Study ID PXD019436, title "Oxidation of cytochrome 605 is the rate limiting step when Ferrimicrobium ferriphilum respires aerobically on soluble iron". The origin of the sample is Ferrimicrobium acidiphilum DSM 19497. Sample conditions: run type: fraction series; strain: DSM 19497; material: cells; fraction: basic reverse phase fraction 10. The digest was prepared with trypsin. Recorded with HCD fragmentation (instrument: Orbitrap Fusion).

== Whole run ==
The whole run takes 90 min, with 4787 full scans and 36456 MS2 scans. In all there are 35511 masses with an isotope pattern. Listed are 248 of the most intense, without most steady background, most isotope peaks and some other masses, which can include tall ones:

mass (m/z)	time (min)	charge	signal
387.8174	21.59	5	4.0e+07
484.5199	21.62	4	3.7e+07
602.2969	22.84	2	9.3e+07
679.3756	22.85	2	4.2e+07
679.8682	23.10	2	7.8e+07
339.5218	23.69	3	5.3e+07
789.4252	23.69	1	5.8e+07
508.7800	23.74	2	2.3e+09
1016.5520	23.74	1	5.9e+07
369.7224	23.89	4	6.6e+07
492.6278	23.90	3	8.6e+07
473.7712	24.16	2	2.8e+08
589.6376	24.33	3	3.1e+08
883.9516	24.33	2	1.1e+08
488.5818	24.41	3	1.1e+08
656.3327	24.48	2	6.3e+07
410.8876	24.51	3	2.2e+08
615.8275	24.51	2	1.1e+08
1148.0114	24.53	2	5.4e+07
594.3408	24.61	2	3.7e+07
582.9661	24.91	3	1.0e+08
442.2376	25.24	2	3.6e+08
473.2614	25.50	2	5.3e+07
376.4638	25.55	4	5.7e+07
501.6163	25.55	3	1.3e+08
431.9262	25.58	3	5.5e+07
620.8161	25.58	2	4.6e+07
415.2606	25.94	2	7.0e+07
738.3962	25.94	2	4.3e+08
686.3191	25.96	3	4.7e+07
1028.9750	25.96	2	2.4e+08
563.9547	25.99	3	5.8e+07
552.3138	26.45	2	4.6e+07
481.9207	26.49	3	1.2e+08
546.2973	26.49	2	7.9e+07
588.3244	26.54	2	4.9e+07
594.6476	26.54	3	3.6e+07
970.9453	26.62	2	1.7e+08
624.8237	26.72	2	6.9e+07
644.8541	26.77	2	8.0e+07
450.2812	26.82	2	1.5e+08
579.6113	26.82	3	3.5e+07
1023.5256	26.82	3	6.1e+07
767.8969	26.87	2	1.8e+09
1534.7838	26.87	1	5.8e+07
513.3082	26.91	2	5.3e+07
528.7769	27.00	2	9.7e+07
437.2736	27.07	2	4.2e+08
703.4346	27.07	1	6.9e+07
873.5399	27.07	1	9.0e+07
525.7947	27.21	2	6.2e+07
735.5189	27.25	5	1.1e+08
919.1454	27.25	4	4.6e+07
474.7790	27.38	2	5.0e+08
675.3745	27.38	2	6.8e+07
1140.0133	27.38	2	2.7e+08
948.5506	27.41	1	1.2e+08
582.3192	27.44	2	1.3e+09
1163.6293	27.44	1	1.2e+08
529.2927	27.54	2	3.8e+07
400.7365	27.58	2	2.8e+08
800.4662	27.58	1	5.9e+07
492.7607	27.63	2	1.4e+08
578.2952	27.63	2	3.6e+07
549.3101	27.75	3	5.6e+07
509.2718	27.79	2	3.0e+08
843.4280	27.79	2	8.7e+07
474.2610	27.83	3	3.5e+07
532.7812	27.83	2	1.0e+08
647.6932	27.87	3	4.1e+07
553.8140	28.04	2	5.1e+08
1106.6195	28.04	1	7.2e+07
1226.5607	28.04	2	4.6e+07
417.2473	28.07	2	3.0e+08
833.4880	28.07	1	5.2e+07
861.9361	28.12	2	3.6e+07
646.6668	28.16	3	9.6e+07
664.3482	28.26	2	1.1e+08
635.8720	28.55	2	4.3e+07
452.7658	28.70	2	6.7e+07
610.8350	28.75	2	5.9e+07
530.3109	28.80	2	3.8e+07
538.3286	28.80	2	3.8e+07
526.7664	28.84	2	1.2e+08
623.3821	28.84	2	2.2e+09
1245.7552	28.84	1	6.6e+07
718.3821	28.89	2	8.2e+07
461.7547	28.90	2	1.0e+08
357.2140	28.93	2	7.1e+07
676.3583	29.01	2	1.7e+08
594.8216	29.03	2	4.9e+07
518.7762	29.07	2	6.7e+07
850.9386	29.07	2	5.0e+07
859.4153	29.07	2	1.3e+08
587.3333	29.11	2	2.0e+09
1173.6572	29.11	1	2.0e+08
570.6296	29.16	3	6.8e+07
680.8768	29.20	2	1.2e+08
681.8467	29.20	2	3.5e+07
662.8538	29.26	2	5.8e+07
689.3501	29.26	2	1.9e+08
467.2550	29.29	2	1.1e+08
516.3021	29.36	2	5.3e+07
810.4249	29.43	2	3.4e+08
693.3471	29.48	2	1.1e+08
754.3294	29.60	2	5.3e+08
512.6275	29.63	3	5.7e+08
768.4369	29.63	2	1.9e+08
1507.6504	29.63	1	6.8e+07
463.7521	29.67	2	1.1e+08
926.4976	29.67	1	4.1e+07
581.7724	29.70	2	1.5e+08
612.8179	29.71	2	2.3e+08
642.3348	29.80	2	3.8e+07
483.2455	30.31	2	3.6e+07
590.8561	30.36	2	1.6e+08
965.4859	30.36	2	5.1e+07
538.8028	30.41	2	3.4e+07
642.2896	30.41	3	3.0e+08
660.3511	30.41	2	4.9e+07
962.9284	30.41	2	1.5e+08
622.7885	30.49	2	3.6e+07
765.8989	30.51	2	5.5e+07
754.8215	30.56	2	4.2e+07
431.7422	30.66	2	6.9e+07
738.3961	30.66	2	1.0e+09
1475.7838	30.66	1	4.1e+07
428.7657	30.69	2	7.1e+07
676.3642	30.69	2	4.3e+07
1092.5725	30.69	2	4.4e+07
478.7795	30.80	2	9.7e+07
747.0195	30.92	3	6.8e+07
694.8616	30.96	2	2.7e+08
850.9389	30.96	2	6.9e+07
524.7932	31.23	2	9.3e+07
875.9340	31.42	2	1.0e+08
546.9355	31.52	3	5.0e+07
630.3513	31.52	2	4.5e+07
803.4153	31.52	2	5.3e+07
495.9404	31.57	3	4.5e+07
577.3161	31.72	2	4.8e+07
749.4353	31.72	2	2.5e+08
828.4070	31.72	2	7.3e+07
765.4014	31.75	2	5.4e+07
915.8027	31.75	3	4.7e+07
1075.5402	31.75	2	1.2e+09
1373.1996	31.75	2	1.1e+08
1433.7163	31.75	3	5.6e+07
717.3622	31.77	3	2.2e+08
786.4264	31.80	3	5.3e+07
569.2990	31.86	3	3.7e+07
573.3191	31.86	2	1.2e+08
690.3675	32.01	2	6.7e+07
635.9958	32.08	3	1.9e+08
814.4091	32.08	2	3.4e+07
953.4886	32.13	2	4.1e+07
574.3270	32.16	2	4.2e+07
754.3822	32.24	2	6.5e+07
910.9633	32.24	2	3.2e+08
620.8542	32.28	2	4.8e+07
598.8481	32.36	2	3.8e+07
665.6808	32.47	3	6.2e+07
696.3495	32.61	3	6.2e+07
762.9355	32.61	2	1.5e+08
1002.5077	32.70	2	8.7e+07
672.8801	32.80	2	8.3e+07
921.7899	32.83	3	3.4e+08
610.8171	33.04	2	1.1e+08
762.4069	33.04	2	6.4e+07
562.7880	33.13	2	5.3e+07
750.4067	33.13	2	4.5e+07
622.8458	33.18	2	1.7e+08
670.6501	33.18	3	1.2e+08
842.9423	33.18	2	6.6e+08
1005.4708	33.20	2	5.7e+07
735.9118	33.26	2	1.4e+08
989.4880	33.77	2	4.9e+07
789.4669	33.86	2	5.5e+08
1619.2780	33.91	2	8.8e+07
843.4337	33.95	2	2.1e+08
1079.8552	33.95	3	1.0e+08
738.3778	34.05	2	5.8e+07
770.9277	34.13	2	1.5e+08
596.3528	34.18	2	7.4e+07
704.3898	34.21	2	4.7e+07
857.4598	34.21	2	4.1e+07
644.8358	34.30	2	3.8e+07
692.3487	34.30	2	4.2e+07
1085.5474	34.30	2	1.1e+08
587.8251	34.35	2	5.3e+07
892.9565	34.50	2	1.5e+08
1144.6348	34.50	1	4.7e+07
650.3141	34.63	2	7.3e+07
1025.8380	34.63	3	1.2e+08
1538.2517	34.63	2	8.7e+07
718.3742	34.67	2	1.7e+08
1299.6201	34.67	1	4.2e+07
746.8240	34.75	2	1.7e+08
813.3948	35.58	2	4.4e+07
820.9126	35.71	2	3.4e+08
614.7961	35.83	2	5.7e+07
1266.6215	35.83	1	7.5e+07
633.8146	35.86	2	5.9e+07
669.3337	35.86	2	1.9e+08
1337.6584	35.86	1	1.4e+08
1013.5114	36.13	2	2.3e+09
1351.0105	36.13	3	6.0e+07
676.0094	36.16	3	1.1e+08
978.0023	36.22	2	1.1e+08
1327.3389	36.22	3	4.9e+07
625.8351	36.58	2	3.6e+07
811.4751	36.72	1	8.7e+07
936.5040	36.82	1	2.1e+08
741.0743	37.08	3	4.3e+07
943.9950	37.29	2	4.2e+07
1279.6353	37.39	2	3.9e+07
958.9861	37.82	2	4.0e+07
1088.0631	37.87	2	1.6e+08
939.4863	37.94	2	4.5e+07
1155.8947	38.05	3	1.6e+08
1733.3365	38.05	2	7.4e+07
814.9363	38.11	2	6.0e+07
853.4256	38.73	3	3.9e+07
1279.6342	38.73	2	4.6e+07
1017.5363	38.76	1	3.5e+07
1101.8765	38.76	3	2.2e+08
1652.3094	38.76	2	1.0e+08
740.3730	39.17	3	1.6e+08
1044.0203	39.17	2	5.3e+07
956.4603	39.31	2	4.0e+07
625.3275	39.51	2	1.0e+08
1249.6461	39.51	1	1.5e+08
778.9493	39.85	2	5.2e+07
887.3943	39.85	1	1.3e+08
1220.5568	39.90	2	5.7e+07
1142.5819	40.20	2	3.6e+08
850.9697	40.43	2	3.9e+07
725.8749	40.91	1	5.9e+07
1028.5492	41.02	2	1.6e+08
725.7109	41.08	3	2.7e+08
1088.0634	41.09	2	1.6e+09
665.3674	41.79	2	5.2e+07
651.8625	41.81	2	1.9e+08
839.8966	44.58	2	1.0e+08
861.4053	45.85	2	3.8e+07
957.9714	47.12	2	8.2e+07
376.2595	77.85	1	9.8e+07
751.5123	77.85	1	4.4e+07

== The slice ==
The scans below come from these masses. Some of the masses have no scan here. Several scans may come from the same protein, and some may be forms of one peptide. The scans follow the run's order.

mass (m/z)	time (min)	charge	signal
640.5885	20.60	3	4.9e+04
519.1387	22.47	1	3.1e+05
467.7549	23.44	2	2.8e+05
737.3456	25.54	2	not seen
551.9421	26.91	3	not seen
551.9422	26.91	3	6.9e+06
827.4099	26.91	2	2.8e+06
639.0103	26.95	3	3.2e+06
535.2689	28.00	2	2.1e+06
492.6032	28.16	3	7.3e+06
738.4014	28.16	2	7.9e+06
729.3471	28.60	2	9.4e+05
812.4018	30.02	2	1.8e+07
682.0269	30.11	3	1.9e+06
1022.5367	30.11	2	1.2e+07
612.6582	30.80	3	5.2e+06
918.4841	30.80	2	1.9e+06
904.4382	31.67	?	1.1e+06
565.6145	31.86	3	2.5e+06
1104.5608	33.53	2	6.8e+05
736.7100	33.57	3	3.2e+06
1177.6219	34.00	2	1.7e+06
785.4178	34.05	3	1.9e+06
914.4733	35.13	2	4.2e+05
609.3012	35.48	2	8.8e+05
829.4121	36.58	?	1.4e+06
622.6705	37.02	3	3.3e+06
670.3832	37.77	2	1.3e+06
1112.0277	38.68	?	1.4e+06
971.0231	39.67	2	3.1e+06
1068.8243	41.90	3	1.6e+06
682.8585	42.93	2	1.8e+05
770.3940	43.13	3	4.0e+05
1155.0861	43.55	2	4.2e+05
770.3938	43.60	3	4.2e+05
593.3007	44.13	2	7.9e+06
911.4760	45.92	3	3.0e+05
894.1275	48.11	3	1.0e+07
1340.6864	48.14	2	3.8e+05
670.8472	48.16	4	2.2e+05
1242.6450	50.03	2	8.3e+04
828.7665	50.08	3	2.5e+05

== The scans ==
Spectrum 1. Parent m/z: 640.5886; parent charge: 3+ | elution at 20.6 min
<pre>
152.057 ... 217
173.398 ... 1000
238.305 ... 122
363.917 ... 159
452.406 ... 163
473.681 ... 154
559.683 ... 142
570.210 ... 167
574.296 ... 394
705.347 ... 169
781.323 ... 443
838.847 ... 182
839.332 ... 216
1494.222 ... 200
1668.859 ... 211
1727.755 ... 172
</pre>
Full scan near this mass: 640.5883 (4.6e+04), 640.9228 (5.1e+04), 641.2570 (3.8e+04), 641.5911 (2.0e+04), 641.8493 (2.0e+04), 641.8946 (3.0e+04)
Rank 1: DQDPSSHDDSMMAAEQR
Match confidence: 0.90
Peaks accounted for: 574.296 y5 | 705.347 y6 | 781.323 y14^2 | 838.847 y15^2

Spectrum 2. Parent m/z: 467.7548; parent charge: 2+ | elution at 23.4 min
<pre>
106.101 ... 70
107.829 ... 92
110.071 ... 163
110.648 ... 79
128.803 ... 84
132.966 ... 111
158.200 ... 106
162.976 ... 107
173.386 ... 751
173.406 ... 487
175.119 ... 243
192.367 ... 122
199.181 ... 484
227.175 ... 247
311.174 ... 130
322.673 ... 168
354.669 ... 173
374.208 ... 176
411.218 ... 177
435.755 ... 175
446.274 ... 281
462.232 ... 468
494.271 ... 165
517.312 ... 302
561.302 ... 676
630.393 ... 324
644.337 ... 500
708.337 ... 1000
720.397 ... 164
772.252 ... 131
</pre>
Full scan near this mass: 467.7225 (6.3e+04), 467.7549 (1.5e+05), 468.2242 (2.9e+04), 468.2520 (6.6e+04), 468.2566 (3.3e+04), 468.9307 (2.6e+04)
Rank 1: LLM(+15.99)VATDR
Match confidence: 0.99
Peaks accounted for: 175.119 y1 | 199.181 a2 | 227.175 b2 | 322.673 y6-64^2 | 354.669 y6^2 | 374.208 b3 | 411.218 y7^2 | 435.755 precursor-64^2 | 462.232 y4 | 561.302 y5 | 644.337 y6-64 | 708.337 y6

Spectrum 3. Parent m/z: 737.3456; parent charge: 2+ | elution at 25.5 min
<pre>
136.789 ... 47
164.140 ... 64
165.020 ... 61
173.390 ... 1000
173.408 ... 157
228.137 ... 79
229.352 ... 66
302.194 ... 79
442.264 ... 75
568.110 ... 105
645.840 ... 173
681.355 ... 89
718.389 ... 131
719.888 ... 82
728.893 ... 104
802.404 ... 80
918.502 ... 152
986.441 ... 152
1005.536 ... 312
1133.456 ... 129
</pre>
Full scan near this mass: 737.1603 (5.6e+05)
Rank 1: GGLIM(+15.99)TC(+57.02)AATSGYR
Match confidence: 0.60
Peaks accounted for: 228.137 b3 | 986.441 y9 | 1133.456 y10

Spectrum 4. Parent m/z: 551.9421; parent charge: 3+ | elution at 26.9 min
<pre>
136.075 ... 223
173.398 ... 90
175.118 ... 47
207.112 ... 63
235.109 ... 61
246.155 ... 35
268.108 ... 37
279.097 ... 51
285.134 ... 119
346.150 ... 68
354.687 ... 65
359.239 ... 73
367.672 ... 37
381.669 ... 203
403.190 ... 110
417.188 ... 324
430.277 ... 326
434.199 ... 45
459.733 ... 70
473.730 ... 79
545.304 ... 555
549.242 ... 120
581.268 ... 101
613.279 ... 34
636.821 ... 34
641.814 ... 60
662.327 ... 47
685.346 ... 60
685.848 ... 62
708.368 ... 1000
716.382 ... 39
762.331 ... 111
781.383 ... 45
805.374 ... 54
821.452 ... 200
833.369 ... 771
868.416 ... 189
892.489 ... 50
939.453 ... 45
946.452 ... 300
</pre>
Rank 1: FHPHGDAAIYDALAR
Match confidence: 0.99
Peaks accounted for: 136.075 imm. Y | 175.118 y1 | 246.155 y2 | 279.097 internal-YD | 285.134 b2 | 346.150 b6^2 | 354.687 y6^2 | 359.239 y3 | 381.669 b7^2 | 417.188 b8^2 | 430.277 y4 | 473.730 b9^2 | 545.304 y5 | 549.242 internal-PHGDAA | 636.821 y12^2 | 685.346 y13^2 | 685.848 y13^2 13C | 708.368 y6 | 762.331 b7 | 805.374 a8 | 821.452 y7 | 833.369 b8 | 892.489 y8 | 946.452 b9

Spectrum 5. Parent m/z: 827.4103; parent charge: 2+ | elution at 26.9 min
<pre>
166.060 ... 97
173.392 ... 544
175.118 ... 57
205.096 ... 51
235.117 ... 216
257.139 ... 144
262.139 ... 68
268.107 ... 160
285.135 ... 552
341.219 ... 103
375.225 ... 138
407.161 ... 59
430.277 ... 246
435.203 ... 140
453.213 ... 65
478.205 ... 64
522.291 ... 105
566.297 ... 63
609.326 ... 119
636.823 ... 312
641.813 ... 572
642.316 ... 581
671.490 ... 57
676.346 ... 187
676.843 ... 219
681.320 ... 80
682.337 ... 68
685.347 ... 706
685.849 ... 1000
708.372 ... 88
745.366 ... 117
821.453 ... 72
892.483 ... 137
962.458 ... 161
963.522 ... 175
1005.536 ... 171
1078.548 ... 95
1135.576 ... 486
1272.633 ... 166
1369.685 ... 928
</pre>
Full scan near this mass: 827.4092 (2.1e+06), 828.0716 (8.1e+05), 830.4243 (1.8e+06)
The same neutral mass as scan 4, at another charge and at about the same time. Recurring here: that scan's b2, y1, y4, y6, y7, y8, y12^2 and y13^2.
Rank 1: FHPHGDAAIYDALAR
Match confidence: 0.99
Peaks accounted for: 175.118 y1 | 235.117 internal-HP | 257.139 a2 | 285.135 b2 | 430.277 y4 | 478.205 internal-PHGDA | 636.823 y12^2 | 676.346 y13-18^2 | 676.843 y13-18^2 13C | 685.347 y13^2 | 685.849 y13^2 13C | 708.372 y6 | 745.366 y14-17^2 | 821.453 y7 | 892.483 y8 | 963.522 y9 | 1078.548 y10 | 1135.576 y11 | 1272.633 y12 | 1369.685 y13

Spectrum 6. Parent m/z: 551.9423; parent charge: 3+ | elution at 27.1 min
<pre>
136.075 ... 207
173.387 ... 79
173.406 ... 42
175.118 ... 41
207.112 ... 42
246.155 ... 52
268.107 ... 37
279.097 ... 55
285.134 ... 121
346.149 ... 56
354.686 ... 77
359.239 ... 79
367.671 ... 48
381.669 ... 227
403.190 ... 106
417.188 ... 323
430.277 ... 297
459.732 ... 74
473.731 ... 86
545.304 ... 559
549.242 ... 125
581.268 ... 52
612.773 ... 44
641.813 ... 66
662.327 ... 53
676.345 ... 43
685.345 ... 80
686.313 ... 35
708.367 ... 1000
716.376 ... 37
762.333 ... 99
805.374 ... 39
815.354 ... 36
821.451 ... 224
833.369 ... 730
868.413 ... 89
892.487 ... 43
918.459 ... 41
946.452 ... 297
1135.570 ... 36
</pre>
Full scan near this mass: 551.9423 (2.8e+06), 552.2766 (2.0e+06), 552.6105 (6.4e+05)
The same precursor as scan 4 and at about the same time. Recurring here: scan 4's y3, y4, y5, y6, y6^2, y7, y8 and y13^2.
Rank 1: FHPHGDAAIYDALAR
Match confidence: 0.99
Peaks accounted for: 136.075 imm. Y | 175.118 y1 | 246.155 y2 | 279.097 internal-YD | 285.134 b2 | 346.149 b6^2 | 354.686 y6^2 | 359.239 y3 | 381.669 b7^2 | 417.188 b8^2 | 430.277 y4 | 473.731 b9^2 | 545.304 y5 | 549.242 internal-PHGDAA | 612.773 b11^2 | 676.345 y13-18^2 | 685.345 y13^2 | 708.367 y6 | 762.333 b7 | 805.374 a8 | 815.354 b8-18 | 821.451 y7 | 833.369 b8 | 892.487 y8 | 918.459 a9 | 946.452 b9 | 1135.570 y11

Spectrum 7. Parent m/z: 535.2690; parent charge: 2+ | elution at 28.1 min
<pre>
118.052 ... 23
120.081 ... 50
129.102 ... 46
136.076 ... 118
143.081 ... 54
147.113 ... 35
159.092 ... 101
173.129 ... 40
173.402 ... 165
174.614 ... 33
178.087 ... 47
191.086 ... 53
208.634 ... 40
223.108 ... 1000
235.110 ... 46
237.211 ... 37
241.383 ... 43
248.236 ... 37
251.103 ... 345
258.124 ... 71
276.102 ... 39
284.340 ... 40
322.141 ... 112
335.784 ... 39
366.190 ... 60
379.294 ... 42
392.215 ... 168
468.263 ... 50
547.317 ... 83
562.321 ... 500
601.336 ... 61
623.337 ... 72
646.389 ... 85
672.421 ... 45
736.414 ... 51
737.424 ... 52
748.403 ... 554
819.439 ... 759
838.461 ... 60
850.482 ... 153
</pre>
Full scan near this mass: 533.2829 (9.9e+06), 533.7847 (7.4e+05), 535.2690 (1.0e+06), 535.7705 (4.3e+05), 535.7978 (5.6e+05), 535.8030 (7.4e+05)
Rank 1: SYAWGIGSTK
Match confidence: 0.99
Peaks accounted for: 129.102 y1-18 | 136.076 imm. Y | 147.113 y1 | 159.092 imm. W | 223.108 a2 | 235.110 internal-YA | 251.103 b2 | 258.124 internal-AW | 322.141 b3 | 366.190 y7-17^2 | 392.215 y4 | 562.321 y6 | 748.403 y7 | 819.439 y8

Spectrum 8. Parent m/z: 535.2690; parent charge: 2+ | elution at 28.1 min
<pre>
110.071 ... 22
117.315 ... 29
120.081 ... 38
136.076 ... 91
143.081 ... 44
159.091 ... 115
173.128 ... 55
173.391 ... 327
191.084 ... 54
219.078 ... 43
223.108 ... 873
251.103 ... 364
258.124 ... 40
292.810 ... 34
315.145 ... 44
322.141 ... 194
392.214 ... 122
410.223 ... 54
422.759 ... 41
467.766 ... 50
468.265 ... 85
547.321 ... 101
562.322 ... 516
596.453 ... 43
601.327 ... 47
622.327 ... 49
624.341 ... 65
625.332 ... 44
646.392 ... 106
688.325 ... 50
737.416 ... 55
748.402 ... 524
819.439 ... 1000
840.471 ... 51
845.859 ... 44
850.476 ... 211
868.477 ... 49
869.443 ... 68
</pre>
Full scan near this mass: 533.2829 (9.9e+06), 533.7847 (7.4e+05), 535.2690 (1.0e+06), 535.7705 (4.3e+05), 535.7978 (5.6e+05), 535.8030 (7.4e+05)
Same precursor as scan 7 and at about the same time. The peaks in common include scan 7's b2, b3, y4, y6, y7 and y8.
Rank 1: SYAWGIGSTK
Match confidence: 0.75
Peaks accounted for: 136.076 imm. Y | 159.091 imm. W | 223.108 a2 | 251.103 b2 | 258.124 internal-AW | 315.145 internal-AWG | 322.141 b3 | 392.214 y4 | 410.223 y8^2 | 562.322 y6 | 748.402 y7 | 819.439 y8

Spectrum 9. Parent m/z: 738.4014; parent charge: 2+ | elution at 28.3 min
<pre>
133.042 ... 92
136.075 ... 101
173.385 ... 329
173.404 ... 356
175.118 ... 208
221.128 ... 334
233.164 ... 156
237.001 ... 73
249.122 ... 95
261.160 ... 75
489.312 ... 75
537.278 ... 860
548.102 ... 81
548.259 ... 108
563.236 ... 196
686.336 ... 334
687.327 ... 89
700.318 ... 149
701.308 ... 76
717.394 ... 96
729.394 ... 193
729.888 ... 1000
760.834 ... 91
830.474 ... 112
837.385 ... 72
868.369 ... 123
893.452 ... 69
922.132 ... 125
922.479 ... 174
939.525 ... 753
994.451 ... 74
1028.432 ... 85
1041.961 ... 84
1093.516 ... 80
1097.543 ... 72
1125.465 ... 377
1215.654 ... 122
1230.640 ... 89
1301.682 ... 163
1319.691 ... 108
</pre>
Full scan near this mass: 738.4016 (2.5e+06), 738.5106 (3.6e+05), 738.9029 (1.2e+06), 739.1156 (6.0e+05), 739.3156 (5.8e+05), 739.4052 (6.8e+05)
Rank 1: RILAEIQDGSFAR
Match confidence: 0.99
Peaks accounted for: 175.118 y1 | 537.278 y5 | 729.394 precursor-18^2 | 729.888 precursor-17^2 | 893.452 y8 | 939.525 b8 | 1093.516 y10 | 1230.640 b11 | 1301.682 b12 | 1319.691 y12

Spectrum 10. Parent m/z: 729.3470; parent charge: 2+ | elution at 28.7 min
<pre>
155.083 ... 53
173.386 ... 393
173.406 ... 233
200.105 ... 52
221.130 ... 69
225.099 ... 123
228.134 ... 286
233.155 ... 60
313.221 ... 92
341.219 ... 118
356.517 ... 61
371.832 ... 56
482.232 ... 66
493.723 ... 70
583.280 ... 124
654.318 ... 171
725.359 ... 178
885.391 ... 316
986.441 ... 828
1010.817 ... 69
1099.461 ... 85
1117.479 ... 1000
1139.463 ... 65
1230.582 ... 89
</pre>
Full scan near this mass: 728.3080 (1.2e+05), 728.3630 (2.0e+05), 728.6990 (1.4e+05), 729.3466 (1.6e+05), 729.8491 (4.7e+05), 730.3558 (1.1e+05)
Rank 1: GGLIMTC(+57.02)AATSGYR
Match confidence: 0.99
Peaks accounted for: 228.134 b3 | 313.221 a4 | 341.219 b4 | 482.232 y4 | 493.723 y9^2 | 583.280 y5 | 654.318 y6 | 725.359 y7 | 885.391 y8 | 986.441 y9 | 1099.461 y10-18 | 1117.479 y10 | 1230.582 y11

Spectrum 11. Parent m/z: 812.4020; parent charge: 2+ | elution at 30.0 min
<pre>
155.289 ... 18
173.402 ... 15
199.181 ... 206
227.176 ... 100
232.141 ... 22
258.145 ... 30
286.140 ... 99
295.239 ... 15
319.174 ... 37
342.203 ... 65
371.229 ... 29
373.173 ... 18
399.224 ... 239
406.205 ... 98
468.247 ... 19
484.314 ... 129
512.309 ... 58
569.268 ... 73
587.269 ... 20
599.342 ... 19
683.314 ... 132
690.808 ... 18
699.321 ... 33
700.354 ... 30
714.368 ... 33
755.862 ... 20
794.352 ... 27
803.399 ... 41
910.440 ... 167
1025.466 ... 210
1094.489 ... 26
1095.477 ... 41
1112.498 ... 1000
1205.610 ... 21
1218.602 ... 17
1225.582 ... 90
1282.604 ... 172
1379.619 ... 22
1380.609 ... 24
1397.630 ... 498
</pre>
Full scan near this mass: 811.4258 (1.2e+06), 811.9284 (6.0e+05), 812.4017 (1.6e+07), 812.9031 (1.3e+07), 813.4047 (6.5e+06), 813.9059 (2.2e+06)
Rank 1: LIDGISDVQNYSSGR
Match confidence: 0.99
Peaks accounted for: 199.181 a2 | 227.176 b2 | 232.141 y2 | 258.145 internal-GIS | 286.140 internal-IDG | 319.174 y3 | 342.203 b3 | 371.229 a4 | 373.173 internal-DGIS | 399.224 b4 | 406.205 y4 | 484.314 a5 | 512.309 b5 | 569.268 y5 | 599.342 b6 | 683.314 y6 | 690.808 y13-17^2 | 699.321 y13^2 | 714.368 b7 | 755.862 y14^2 | 803.399 precursor-18^2 | 910.440 y8 | 1025.466 y9 | 1094.489 y10-18 | 1095.477 y10-17 | 1112.498 y10 | 1218.602 b11 | 1225.582 y11 | 1282.604 y12 | 1379.619 y13-18 | 1380.609 y13-17 | 1397.630 y13

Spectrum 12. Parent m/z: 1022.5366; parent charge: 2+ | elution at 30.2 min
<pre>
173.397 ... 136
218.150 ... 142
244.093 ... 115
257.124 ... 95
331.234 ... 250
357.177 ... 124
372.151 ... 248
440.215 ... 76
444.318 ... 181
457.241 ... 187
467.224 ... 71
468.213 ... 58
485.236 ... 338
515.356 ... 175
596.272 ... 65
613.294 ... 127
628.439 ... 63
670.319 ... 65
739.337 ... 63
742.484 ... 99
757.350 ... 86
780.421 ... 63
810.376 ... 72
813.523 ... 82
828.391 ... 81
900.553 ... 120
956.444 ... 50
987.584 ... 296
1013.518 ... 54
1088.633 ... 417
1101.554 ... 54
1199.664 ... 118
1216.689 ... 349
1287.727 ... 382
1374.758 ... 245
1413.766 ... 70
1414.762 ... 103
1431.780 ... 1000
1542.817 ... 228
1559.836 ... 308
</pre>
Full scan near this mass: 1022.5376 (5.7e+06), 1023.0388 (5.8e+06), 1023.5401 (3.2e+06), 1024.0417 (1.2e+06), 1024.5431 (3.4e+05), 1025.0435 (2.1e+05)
Rank 1: GAQDLQGSAQTSSANLAIIAK
Match confidence: 0.99
Peaks accounted for: 218.150 y2 | 244.093 internal-QD | 257.124 b3 | 331.234 y3 | 357.177 internal-QDL | 372.151 b4 | 444.318 y4 | 457.241 a5 | 467.224 b5-18 | 468.213 b5-17 | 485.236 b5 | 515.356 y5 | 596.272 b6-17 | 613.294 b6 | 628.439 y6 | 670.319 b7 | 739.337 b8-18 | 742.484 y7 | 757.350 b8 | 780.421 y16^2 | 810.376 b9-18 | 813.523 y8 | 828.391 b9 | 900.553 y9 | 956.444 b10 | 987.584 y10 | 1088.633 y11 | 1199.664 y12-17 | 1216.689 y12 | 1287.727 y13 | 1374.758 y14 | 1413.766 y15-18 | 1414.762 y15-17 | 1431.780 y15 | 1542.817 y16-17 | 1559.836 y16

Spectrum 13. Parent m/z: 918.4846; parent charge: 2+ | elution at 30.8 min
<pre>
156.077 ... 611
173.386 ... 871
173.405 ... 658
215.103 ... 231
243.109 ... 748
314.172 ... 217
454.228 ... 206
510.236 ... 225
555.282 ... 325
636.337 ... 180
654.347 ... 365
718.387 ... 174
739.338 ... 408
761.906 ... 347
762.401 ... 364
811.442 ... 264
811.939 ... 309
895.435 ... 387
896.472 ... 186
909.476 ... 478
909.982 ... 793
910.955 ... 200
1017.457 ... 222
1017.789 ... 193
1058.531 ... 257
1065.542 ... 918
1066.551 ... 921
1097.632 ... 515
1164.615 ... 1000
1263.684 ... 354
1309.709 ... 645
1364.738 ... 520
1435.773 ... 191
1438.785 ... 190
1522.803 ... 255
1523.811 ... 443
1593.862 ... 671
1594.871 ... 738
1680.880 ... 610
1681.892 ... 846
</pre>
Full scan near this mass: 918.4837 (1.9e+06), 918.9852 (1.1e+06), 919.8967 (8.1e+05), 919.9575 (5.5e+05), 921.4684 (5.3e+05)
Rank 1: DVVSATVVGLRPDQGVSH
Match confidence: 0.99
Peaks accounted for: 156.077 y1 | 215.103 b2 | 243.109 y2 | 314.172 b3 | 454.228 b5-18 | 510.236 y5-17 | 555.282 b6-18 | 654.347 b7-18 | 718.387 y14^2 | 739.338 y7 | 761.906 y15^2 | 762.401 y15^2 13C | 811.442 y16^2 | 811.939 y16^2 13C | 895.435 y8 | 909.476 precursor-18^2 | 909.982 precursor-17^2 | 1065.542 y10 | 1066.551 y10 13C | 1097.632 b11 | 1164.615 y11 | 1263.684 y12 | 1309.709 b13 | 1364.738 y13 | 1435.773 y14 | 1522.803 y15 | 1523.811 y15 13C | 1593.862 b16 | 1594.871 b16 13C | 1680.880 b17 | 1681.892 b17 13C

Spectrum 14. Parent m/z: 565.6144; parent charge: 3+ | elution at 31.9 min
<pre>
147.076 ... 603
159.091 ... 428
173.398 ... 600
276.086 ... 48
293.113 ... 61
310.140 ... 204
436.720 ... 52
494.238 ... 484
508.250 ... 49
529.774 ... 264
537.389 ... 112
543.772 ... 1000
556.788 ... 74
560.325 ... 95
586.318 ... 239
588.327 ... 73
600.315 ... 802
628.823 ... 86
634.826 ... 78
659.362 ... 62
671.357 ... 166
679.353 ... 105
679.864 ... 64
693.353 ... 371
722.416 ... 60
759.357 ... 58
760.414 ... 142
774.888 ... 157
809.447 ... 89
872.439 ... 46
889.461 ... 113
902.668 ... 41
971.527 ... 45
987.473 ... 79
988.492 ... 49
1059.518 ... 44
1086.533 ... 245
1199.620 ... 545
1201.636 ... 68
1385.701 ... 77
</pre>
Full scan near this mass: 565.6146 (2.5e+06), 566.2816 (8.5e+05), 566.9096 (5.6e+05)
Rank 1: AAEVNHHLDVLWYQ
Match confidence: 0.99
Peaks accounted for: 147.076 y1 | 159.091 imm. W | 293.113 y2-17 | 310.140 y2 | 436.720 b8^2 | 494.238 b9^2 | 543.772 b10^2 | 600.315 b11^2 | 693.353 b12^2 | 759.357 b7 | 774.888 b13^2 | 872.439 b8 | 987.473 b9 | 1086.533 b10 | 1199.620 b11 | 1385.701 b12

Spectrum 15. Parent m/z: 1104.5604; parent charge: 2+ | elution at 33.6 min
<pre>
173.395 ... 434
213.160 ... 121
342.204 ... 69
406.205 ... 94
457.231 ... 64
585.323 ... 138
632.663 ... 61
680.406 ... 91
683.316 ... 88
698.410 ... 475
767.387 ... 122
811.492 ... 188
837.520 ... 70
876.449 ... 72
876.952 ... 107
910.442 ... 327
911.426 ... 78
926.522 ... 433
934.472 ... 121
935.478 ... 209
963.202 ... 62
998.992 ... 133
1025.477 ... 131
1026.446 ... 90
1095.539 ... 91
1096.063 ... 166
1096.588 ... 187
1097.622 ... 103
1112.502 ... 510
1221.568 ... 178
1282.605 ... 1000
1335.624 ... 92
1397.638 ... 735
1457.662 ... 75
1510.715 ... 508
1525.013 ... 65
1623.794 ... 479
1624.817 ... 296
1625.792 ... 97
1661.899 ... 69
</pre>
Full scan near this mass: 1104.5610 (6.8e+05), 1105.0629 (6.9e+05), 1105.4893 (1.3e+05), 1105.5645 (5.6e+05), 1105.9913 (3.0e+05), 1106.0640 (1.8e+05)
Compared with scan 11, this peptide measures about 584.32 Da heavier. The peaks in common include that scan's y4, y6, y8, y9, y10, y12 and y13. Moved by the same mass: that scan's b2 to 811.492 (b7 here), b3 to 926.522 (b8 here).
Rank 1: LVEDKLIDGISDVQNYSSGR
Match confidence: 0.99
Peaks accounted for: 213.160 b2 | 342.204 b3 | 406.205 y4 | 457.231 b4 | 585.323 b5 | 680.406 b6-18 | 683.316 y6 | 698.410 b6 | 811.492 b7 | 876.449 y16^2 | 876.952 y16^2 13C | 910.442 y8 | 926.522 b8 | 1025.477 y9 | 1096.063 precursor-17^2 | 1112.502 y10 | 1282.605 y12 | 1397.638 y13 | 1510.715 y14 | 1623.794 y15

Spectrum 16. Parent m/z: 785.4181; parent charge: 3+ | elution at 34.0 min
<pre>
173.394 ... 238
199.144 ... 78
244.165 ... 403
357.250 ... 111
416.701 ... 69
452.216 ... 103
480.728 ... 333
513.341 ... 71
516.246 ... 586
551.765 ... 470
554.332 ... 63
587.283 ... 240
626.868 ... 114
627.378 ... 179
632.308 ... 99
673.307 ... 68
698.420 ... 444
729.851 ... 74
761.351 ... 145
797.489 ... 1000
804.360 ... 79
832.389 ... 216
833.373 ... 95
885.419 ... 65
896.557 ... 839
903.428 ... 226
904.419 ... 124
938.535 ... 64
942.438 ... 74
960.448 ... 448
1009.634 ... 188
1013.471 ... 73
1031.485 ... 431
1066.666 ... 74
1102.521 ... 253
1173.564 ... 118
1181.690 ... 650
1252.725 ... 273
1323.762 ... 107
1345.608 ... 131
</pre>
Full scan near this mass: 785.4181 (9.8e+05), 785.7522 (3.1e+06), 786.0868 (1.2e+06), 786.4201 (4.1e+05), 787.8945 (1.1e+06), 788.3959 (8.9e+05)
Rank 1: VVGSM(+15.99)AAEAAGAAAN(+0.98)GLVVANGVIPK
Match confidence: 0.99
Peaks accounted for: 199.144 b2 | 244.165 y2 | 357.250 y3 | 513.341 y5 | 626.868 y13^2 | 627.378 y6 | 632.308 b7 | 698.420 y7 | 761.351 b8 | 797.489 y8 | 832.389 b9 | 885.419 b10-18 | 896.557 y9 | 903.428 b10 | 942.438 b11-18 | 960.448 b11 | 1009.634 y10 | 1013.471 b12-18 | 1031.485 b12 | 1066.666 y11 | 1102.521 b13 | 1173.564 b14 | 1181.690 y12 | 1252.725 y13 | 1323.762 y14 | 1345.608 b16

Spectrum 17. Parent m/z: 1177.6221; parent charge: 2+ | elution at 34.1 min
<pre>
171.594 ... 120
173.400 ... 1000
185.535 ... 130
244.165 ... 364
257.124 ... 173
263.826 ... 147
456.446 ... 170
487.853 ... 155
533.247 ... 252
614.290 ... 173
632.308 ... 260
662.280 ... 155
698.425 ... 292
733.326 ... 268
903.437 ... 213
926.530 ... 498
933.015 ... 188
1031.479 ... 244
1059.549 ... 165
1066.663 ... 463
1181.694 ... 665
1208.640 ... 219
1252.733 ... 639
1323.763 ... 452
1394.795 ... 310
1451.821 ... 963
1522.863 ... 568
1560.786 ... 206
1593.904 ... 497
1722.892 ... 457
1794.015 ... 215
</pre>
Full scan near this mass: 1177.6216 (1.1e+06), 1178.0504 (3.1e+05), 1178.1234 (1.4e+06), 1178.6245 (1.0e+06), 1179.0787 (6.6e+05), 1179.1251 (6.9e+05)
The same neutral mass as scan 16, at another charge and at about the same time. The peaks in common include that scan's b10, b12, y2, y7, y11, y12, y13 and y14.
Rank 1: VVGSM(+15.99)AAEAAGAAAN(+0.98)GLVVANGVIPK
Match confidence: 0.90
Peaks accounted for: 244.165 y2 | 614.290 b7-18 | 632.308 b7 | 698.425 y7 | 903.437 b10 | 933.015 y21^2 | 1031.479 b12 | 1066.663 y11 | 1181.694 y12 | 1252.733 y13 | 1323.763 y14 | 1394.795 y15 | 1451.821 y16 | 1522.863 y17 | 1593.904 y18

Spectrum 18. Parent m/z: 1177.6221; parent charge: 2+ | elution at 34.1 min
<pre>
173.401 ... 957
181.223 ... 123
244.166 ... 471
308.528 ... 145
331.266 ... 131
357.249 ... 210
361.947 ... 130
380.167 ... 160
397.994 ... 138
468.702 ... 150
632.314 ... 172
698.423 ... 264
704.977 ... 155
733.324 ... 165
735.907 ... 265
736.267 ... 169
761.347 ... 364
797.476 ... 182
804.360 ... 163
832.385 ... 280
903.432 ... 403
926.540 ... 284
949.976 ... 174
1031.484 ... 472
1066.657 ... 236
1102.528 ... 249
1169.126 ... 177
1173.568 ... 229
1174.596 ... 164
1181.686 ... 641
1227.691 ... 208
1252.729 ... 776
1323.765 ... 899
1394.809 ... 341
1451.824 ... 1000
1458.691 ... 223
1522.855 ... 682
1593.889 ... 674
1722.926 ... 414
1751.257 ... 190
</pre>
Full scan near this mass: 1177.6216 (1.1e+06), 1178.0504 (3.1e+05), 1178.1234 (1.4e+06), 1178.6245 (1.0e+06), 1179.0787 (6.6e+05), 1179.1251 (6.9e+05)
Same precursor as scan 17 and at about the same time. Shared peaks include that scan's y11, y12, y13, y14, y15, y16, y17 and y18.
Rank 1: VVGSM(+15.99)AAEAAGAAAN(+0.98)GLVVANGVIPK
Match confidence: 0.98
Peaks accounted for: 244.166 y2 | 357.249 y3 | 632.314 b7 | 698.423 y7 | 761.347 b8 | 797.476 y8 | 832.385 b9 | 903.432 b10 | 1031.484 b12 | 1066.657 y11 | 1102.528 b13 | 1169.126 precursor-17^2 | 1173.568 b14 | 1181.686 y12 | 1252.729 y13 | 1323.765 y14 | 1394.809 y15 | 1451.824 y16 | 1458.691 b17 | 1522.855 y17 | 1593.889 y18 | 1722.926 y19

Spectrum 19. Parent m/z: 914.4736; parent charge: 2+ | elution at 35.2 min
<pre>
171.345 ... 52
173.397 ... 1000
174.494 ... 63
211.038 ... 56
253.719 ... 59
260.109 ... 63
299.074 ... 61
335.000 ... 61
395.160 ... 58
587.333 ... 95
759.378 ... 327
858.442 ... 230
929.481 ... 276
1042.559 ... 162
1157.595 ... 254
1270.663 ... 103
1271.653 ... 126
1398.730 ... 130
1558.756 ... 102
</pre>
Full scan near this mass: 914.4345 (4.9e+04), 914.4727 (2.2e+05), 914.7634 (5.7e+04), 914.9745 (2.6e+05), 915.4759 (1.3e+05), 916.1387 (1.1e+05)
Rank 1: VAVC(+57.02)QLDLAVGDLQGNR
Match confidence: 0.99
Peaks accounted for: 587.333 y5 | 759.378 y7 | 858.442 y8 | 929.481 y9 | 1042.559 y10 | 1157.595 y11 | 1270.663 y12 | 1398.730 y13 | 1558.756 y14

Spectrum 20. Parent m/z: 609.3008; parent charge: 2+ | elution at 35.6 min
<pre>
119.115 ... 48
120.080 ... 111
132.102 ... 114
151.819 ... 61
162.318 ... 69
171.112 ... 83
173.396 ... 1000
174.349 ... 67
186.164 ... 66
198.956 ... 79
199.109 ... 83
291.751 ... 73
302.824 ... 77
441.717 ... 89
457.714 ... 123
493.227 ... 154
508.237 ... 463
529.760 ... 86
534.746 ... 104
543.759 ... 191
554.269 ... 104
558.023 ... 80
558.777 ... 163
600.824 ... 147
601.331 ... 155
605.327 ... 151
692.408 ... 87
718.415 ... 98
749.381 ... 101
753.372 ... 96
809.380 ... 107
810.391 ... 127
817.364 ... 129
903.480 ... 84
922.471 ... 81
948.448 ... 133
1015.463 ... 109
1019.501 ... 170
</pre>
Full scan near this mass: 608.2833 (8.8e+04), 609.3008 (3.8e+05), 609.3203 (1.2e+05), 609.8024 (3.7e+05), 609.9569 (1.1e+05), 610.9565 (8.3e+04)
Rank 1: TPAAQHFFDAL
Match confidence: 0.99
Peaks accounted for: 120.080 imm. F | 132.102 y1 | 171.112 a2 | 199.109 b2 | 441.717 b8-18^2 | 508.237 b9^2 | 534.746 b10-18^2 | 543.759 b10^2 | 558.777 y10^2 | 753.372 b7 | 948.448 y8 | 1015.463 b9 | 1019.501 y9

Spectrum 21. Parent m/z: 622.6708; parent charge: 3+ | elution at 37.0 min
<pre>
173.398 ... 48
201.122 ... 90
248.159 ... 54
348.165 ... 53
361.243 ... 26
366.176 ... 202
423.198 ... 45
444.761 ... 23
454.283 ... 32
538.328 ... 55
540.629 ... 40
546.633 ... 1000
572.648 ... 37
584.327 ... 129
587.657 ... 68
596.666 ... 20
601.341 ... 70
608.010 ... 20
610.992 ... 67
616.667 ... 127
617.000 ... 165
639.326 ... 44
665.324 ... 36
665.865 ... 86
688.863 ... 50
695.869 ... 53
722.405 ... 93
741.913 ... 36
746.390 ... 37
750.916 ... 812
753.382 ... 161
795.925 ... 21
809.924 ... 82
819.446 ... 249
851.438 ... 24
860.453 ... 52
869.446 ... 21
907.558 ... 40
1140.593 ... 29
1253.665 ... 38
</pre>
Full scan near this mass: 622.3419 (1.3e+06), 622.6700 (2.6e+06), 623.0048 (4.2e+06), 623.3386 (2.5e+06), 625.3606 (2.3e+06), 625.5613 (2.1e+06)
Rank 1: DLHGIELAQ(+0.98)RLEELTK
Match confidence: 0.95
Peaks accounted for: 201.122 a2 | 248.159 y2 | 348.165 b3-18 | 361.243 y3 | 366.176 b3 | 423.198 b4 | 444.761 y7^2 | 546.633 y14^3 | 584.327 y15^3 | 601.341 y10^2 | 616.667 precursor-18^3 | 617.000 precursor-17^3 | 665.324 b6 | 665.865 y11^2 | 688.863 b12^2 | 722.405 y12^2 | 741.913 y13-18^2 | 750.916 y13^2 | 753.382 b13^2 | 809.924 b14^2 | 819.446 y14^2 | 851.438 b15-18^2 | 860.453 b15^2

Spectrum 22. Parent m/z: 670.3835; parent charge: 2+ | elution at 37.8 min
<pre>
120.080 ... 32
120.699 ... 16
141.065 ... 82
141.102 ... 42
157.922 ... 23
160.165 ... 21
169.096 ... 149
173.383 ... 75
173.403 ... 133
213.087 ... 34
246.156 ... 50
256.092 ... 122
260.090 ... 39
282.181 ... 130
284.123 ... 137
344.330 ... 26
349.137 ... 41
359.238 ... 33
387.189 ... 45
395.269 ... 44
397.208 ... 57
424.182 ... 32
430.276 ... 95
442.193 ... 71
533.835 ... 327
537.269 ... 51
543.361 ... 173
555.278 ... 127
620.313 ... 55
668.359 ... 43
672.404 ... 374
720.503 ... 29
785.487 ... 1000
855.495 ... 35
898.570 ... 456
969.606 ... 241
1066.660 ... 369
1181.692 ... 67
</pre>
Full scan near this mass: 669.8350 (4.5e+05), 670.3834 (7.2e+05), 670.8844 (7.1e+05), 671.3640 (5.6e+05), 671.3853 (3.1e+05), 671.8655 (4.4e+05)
Rank 1: GTDPAILELAIAR
Match confidence: 0.99
Peaks accounted for: 141.065 b2-18 | 141.102 internal-PA-28 | 169.096 internal-PA | 213.087 internal-DP | 246.156 y2 | 256.092 b3-18 | 282.181 internal-PAI | 284.123 internal-DPA | 359.238 y3 | 397.208 internal-DPAI | 424.182 b5-18 | 430.276 y4 | 442.193 b5 | 533.835 y10^2 | 537.269 b6-18 | 543.361 y5 | 555.278 b6 | 668.359 b7 | 672.404 y6 | 785.487 y7 | 898.570 y8 | 969.606 y9 | 1066.660 y10 | 1181.692 y11

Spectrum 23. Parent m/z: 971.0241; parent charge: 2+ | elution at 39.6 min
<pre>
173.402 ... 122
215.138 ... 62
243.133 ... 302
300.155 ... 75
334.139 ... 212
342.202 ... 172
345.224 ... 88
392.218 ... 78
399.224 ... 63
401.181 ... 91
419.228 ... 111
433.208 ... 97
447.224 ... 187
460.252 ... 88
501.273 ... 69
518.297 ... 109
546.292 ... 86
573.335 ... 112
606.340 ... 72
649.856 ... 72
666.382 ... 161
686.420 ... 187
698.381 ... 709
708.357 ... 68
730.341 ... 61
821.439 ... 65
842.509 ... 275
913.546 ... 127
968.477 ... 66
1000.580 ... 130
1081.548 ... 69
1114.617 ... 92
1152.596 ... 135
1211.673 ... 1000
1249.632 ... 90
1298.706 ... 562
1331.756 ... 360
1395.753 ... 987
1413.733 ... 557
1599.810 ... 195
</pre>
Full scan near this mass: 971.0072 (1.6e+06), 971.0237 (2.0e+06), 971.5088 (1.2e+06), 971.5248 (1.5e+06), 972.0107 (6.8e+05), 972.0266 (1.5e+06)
Rank 1: FGEIVPPEDVAVIM(+15.99)IAPK
Match confidence: 0.60
Peaks accounted for: 300.155 internal-GEI | 334.139 b3 | 399.224 internal-GEIV | 419.228 a4 | 447.224 b4 | 518.297 a5 | 546.292 b5 | 649.856 y12^2 | 666.382 y13-64^2 | 698.381 y13^2 | 1298.706 y12 | 1331.756 y13-64 | 1395.753 y13
Likely interfering peptide: LEVWDSPNSAGVIIDAVR/2 at m/z 971.01, with 243.133 b2 | 342.202 b3 | 345.224 y3 | 460.252 y4 | 573.335 y5 | 686.420 y6 | 730.341 b6 | 842.509 y8 | 913.546 y9 | 1000.580 y10 | 1114.617 y11 | 1211.673 y12 | 1413.733 y14 | 1599.810 y15

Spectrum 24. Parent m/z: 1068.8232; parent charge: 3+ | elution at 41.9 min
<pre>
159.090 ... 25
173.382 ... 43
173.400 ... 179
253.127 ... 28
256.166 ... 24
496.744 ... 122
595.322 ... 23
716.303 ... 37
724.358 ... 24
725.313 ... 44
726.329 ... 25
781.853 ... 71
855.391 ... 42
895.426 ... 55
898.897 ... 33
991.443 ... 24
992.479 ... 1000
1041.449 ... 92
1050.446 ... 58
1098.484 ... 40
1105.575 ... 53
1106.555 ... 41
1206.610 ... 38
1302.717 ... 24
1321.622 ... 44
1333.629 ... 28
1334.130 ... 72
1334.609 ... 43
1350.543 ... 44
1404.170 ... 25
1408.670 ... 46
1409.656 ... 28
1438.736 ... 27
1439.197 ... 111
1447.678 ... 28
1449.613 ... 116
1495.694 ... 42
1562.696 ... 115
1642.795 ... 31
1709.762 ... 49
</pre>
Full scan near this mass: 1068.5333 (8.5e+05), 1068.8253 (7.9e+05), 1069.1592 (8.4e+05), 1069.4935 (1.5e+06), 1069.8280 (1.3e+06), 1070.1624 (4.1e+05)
Rank 1: DPWFEMGDRDTVIFSSDTIPGNESAVYR
Match confidence: 0.90
Peaks accounted for: 159.090 imm. W | 496.744 y9^2 | 595.322 y5 | 716.303 b12-18^2 | 724.358 y6 | 725.313 b12^2 | 781.853 b13^2 | 855.391 b14^2 | 895.426 y8 | 898.897 b15^2 | 992.479 y9 | 1041.449 b18-18^2 | 1050.446 b18^2 | 1098.484 b19-17^2 | 1105.575 y10 | 1206.610 y11 | 1321.622 y12 | 1350.543 b11 | 1408.670 y13 | 1449.613 b12 | 1495.694 y14 | 1562.696 b13 | 1642.795 y15 | 1709.762 b14

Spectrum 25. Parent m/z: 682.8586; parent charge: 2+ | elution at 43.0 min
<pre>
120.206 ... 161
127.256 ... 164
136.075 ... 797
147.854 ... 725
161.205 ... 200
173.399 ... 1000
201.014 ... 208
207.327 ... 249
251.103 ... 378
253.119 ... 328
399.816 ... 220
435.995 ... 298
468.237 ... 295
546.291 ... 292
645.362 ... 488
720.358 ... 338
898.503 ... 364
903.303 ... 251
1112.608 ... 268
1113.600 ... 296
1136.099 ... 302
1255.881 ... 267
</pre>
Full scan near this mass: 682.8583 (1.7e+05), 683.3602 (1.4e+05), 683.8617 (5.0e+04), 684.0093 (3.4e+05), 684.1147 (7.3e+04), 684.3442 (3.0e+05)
Rank 1: IGFVVEPVGVDYA
Match confidence: 0.75
Peaks accounted for: 136.075 imm. Y | 253.119 y2 | 645.362 b6 | 720.358 y7 | 898.503 b9 | 1112.608 b11

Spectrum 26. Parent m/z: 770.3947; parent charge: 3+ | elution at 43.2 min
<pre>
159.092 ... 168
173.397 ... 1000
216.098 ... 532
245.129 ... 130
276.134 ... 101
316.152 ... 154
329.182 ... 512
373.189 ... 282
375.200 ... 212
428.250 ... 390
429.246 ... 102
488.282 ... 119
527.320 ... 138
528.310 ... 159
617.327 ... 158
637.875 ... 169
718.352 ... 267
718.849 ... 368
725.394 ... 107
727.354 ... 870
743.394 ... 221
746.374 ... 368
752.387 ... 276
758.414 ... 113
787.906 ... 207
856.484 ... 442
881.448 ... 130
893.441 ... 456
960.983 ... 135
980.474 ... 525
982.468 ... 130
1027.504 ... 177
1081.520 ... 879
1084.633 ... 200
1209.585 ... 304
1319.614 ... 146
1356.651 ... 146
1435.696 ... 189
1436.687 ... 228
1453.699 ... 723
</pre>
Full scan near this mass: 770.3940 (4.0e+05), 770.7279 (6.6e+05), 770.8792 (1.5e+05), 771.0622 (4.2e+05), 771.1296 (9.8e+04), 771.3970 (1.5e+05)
Rank 1: SQIVVTDIPFQTSFEQ(+0.98)IAER
Match confidence: 0.99
Peaks accounted for: 216.098 b2 | 245.129 internal-PF | 276.134 internal-FQ | 316.152 internal-VTD | 329.182 b3 | 373.189 internal-PFQ | 375.200 y3 | 428.250 b4 | 488.282 y4 | 527.320 b5 | 617.327 y5 | 718.352 y12-18^2 | 718.849 y12-17^2 | 725.394 b7-18 | 727.354 y12^2 | 743.394 b7 | 746.374 y6 | 856.484 b8 | 893.441 y7 | 980.474 y8 | 1081.520 y9 | 1209.585 y10 | 1356.651 y11 | 1435.696 y12-18 | 1436.687 y12-17 | 1453.699 y12

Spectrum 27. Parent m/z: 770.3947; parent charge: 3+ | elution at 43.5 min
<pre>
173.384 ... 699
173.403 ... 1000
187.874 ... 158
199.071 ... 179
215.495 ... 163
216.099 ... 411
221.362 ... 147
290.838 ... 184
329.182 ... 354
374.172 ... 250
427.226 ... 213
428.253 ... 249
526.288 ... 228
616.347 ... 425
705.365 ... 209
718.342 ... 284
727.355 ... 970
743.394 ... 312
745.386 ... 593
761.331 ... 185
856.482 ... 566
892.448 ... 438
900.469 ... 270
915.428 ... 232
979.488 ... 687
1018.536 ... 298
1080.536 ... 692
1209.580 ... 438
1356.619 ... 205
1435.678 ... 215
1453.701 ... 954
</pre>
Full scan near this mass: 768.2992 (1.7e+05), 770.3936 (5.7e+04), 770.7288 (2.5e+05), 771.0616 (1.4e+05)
The same precursor as scan 26 and at about the same time. A modification may sit on another residue here, which would move the fragments between the two sites. Recurring here: scan 26's b2, b3, b4, b7, b8, y10, y12 and y12^2.
Rank 1: SQIVVTDIPFQ(+0.98)TSFEQIAER
Match confidence: 0.99
Peaks accounted for: 199.071 b2-17 | 216.099 b2 | 329.182 b3 | 374.172 internal-PFQ(+0.98) | 428.253 b4 | 616.347 y5 | 718.342 y12-18^2 | 727.355 y12^2 | 743.394 b7 | 745.386 y6 | 856.482 b8 | 892.448 y7 | 979.488 y8 | 1080.536 y9 | 1209.580 y10 | 1435.678 y12-18 | 1453.701 y12

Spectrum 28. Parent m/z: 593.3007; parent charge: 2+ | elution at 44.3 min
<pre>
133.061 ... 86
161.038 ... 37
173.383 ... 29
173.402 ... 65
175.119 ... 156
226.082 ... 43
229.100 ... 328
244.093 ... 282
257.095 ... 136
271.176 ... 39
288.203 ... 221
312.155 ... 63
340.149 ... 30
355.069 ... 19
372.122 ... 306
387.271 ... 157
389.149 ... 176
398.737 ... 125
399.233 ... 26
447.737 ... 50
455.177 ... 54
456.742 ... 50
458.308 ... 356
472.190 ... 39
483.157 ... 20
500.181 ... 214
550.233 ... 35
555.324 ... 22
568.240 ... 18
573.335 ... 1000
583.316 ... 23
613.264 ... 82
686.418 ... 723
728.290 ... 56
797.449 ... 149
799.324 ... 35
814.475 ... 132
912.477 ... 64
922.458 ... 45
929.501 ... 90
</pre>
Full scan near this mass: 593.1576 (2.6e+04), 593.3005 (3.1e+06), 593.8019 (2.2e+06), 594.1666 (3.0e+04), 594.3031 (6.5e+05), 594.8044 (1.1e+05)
Rank 1: C(+39.99)IDQLDAVIR
Match confidence: 0.75
Peaks accounted for: 175.119 y1 | 229.100 a2 | 244.093 internal-DQ | 257.095 b2 | 271.176 y2-17 | 288.203 y2 | 372.122 b3 | 387.271 y3 | 398.737 y7-18^2 | 399.233 y7-17^2 | 456.742 y8-17^2 | 458.308 y4 | 483.157 b4-17 | 500.181 b4 | 555.324 y5-18 | 573.335 y5 | 613.264 b5 | 686.418 y6 | 728.290 b6 | 797.449 y7-17 | 799.324 b7 | 814.475 y7 | 912.477 y8-17 | 929.501 y8

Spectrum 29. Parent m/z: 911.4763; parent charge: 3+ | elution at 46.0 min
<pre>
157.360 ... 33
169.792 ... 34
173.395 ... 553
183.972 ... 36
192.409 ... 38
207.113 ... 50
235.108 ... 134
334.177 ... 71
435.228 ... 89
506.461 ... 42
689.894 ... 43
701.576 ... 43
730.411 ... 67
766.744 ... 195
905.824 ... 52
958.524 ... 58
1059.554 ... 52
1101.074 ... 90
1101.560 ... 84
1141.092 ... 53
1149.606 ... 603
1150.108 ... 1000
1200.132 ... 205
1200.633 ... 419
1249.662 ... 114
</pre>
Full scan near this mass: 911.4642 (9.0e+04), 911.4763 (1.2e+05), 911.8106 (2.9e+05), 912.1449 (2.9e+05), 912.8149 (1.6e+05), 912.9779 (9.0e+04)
Rank 1: YAVTPPSFRPDVTTEIEVIEEIAR
Match confidence: 0.90
Peaks accounted for: 207.113 a2 | 235.108 b2 | 334.177 b3 | 435.228 b4 | 730.411 y6 | 958.524 y8 | 1101.074 y19^2 | 1141.092 y20-17^2 | 1149.606 y20^2 | 1150.108 y20^2 13C | 1200.132 y21^2 | 1200.633 y21^2 13C | 1249.662 y22^2

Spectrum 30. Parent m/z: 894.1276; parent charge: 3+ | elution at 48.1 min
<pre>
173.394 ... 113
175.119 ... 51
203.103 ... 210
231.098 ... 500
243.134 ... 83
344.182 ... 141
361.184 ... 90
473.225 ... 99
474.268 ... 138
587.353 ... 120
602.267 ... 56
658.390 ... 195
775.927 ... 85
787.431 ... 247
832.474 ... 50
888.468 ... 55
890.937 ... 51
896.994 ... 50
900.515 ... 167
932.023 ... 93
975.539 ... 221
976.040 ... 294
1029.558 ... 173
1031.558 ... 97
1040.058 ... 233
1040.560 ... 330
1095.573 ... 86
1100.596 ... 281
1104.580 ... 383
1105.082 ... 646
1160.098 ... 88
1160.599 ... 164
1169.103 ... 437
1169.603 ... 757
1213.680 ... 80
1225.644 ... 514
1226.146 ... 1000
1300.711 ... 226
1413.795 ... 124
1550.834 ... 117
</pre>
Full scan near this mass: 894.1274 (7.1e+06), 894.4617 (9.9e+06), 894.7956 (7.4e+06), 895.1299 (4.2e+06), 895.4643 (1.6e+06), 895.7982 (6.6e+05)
Rank 1: TELEEESAQLHLSIAELEAILADR
Match confidence: 0.99
Peaks accounted for: 175.119 y1 | 203.103 a2 | 231.098 b2 | 243.134 internal-EL | 344.182 b3 | 361.184 y3 | 473.225 b4 | 474.268 y4 | 587.353 y5 | 602.267 b5 | 658.390 y6 | 775.927 y14^2 | 787.431 y7 | 832.474 y15^2 | 890.937 b16^2 | 900.515 y8 | 932.023 y17^2 | 975.539 y18^2 | 976.040 y18^2 13C | 1029.558 y9 | 1040.058 y19^2 | 1040.560 y19^2 13C | 1095.573 y20-18^2 | 1100.596 y10 | 1104.580 y20^2 | 1105.082 y20^2 13C | 1160.098 y21-18^2 | 1160.599 b21^2 | 1169.103 y21^2 | 1169.603 y21^2 13C | 1213.680 y11 | 1225.644 y22^2 | 1226.146 y22^2 13C | 1300.711 y12 | 1413.795 y13

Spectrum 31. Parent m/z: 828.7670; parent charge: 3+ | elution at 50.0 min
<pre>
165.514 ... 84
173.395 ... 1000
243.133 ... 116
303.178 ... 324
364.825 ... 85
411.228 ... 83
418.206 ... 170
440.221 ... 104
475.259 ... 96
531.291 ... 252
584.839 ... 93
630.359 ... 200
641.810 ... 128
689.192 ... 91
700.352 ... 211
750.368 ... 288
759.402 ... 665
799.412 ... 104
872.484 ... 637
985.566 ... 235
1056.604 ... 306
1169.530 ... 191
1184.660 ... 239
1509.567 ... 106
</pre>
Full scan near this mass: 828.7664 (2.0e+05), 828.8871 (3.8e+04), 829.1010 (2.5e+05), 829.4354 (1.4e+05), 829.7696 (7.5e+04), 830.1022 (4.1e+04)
Rank 1: LESVDGVVDEGSIQALIEVIDQR
Match confidence: 0.99
Peaks accounted for: 243.133 b2 | 303.178 y2 | 411.228 b4-18 | 418.206 y3 | 531.291 y4 | 630.359 y5 | 700.352 b7 | 759.402 y6 | 799.412 b8 | 872.484 y7 | 985.566 y8 | 1056.604 y9 | 1169.530 b12-18 | 1184.660 y10

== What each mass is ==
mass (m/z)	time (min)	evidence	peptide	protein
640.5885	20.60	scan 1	DQDPSSHDDSMMAAEQR	ccr
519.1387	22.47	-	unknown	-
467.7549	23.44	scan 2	LLM(+15.99)VATDR	purC2
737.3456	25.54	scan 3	GGLIM(+15.99)TC(+57.02)AATSGYR (uncertain)	ccr, if the peptide is right
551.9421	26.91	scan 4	FHPHGDAAIYDALAR	gyrA
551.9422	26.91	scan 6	FHPHGDAAIYDALAR	gyrA
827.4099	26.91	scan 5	FHPHGDAAIYDALAR	gyrA
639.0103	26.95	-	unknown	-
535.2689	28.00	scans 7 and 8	SYAWGIGSTK	ilvC
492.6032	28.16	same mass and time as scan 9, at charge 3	RILAEIQDGSFAR	ilvC
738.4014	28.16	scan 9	RILAEIQDGSFAR	ilvC
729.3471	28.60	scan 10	GGLIMTC(+57.02)AATSGYR	ccr
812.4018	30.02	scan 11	LIDGISDVQNYSSGR	gyrA
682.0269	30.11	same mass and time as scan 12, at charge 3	GAQDLQGSAQTSSANLAIIAK	NMT1/THI5 like protein (A0A0D8FTJ8)
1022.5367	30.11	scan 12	GAQDLQGSAQTSSANLAIIAK	NMT1/THI5 like protein (A0A0D8FTJ8)
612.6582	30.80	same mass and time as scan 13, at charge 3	DVVSATVVGLRPDQGVSH	rnjA
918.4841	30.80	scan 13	DVVSATVVGLRPDQGVSH	rnjA
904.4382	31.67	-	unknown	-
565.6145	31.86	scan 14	AAEVNHHLDVLWYQ	sodN
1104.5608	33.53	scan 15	LVEDKLIDGISDVQNYSSGR	gyrA
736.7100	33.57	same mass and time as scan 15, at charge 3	LVEDKLIDGISDVQNYSSGR	gyrA
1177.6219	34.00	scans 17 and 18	VVGSM(+15.99)AAEAAGAAAN(+0.98)GLVVANGVIPK	NMT1/THI5 like protein (A0A0D8FTJ8)
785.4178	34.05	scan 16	VVGSM(+15.99)AAEAAGAAAN(+0.98)GLVVANGVIPK	NMT1/THI5 like protein (A0A0D8FTJ8)
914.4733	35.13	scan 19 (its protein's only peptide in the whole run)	VAVC(+57.02)QLDLAVGDLQGNR	ramA (rests on one peptide)
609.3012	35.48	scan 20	TPAAQHFFDAL	NMT1/THI5 like protein (A0A0D8FTJ8)
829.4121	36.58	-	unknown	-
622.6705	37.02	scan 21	DLHGIELAQ(+0.98)RLEELTK	purC2
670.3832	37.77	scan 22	GTDPAILELAIAR	pheT
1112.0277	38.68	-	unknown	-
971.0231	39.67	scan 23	FGEIVPPEDVAVIM(+15.99)IAPK (uncertain)	ilvC, if the peptide is right
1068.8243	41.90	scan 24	DPWFEMGDRDTVIFSSDTIPGNESAVYR	rnjA
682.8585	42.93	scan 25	IGFVVEPVGVDYA (uncertain)	pheT, if the peptide is right
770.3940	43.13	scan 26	SQIVVTDIPFQTSFEQ(+0.98)IAER	gyrA
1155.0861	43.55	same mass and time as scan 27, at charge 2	SQIVVTDIPFQ(+0.98)TSFEQIAER	gyrA
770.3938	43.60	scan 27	SQIVVTDIPFQ(+0.98)TSFEQIAER	gyrA
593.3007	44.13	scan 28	C(+39.99)IDQLDAVIR (uncertain)	gyrA, if the peptide is right
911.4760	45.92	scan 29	YAVTPPSFRPDVTTEIEVIEEIAR	pheT
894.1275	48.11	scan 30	TELEEESAQLHLSIAELEAILADR	gyrA
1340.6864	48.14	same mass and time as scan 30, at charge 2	TELEEESAQLHLSIAELEAILADR	gyrA
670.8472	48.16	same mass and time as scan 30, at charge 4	TELEEESAQLHLSIAELEAILADR	gyrA
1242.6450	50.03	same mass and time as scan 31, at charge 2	LESVDGVVDEGSIQALIEVIDQR	pheT
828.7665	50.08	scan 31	LESVDGVVDEGSIQALIEVIDQR	pheT

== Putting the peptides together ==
- Scans 1 and 10: 2 peptides of Crotonyl-CoA reductase (ccr, A0A0D8FTF6). These scans cover residues 151-167 and 333-346 of its 454 residues. Scan 3 may belong here too.
- Scans 2 and 21: 2 peptides of Phosphoribosylaminoimidazole-succinocarboxamide synthase (purC2, A0A0D8FVF3). These scans cover residues 24-31 and 158-173 of its 295 residues.
- Scans 4, 5, 6, 11, 15, 26, 27 and 30: 5 peptides of DNA topoisomerase (ATP-hydrolyzing) (gyrA, A0A0D8FTI6). These scans cover residues 82-96, 261-280, 284-303 and 443-466 of its 820 residues. Scan 28 may belong here too.
- Scans 7 and 9: 2 peptides of Ketol-acid reductoisomerase (NADP(+)) (ilvC, A0A0D8FW30). These scans cover residues 167-176 and 277-289 of its 340 residues. Scans 8 and 23 may belong here too.
- Scans 12, 16, 17, 18 and 20: 3 peptides of NMT1/THI5 like protein (FEAC_16880, A0A0D8FTJ8). These scans cover residues 115-140, 244-254 and 257-277 of its 341 residues.
- Scans 13 and 24: 2 peptides of Ribonuclease J 1 (rnjA, A0A0D8FVU2). These scans cover residues 320-347 and 508-525 of its 555 residues.
- Scans 22, 29 and 31: 3 peptides of Phenylalanine--tRNA ligase beta subunit (pheT, A0A0D8FSR6). These scans cover residues 377-389, 458-481 and 774-796 of its 807 residues. Scan 25 may belong here too.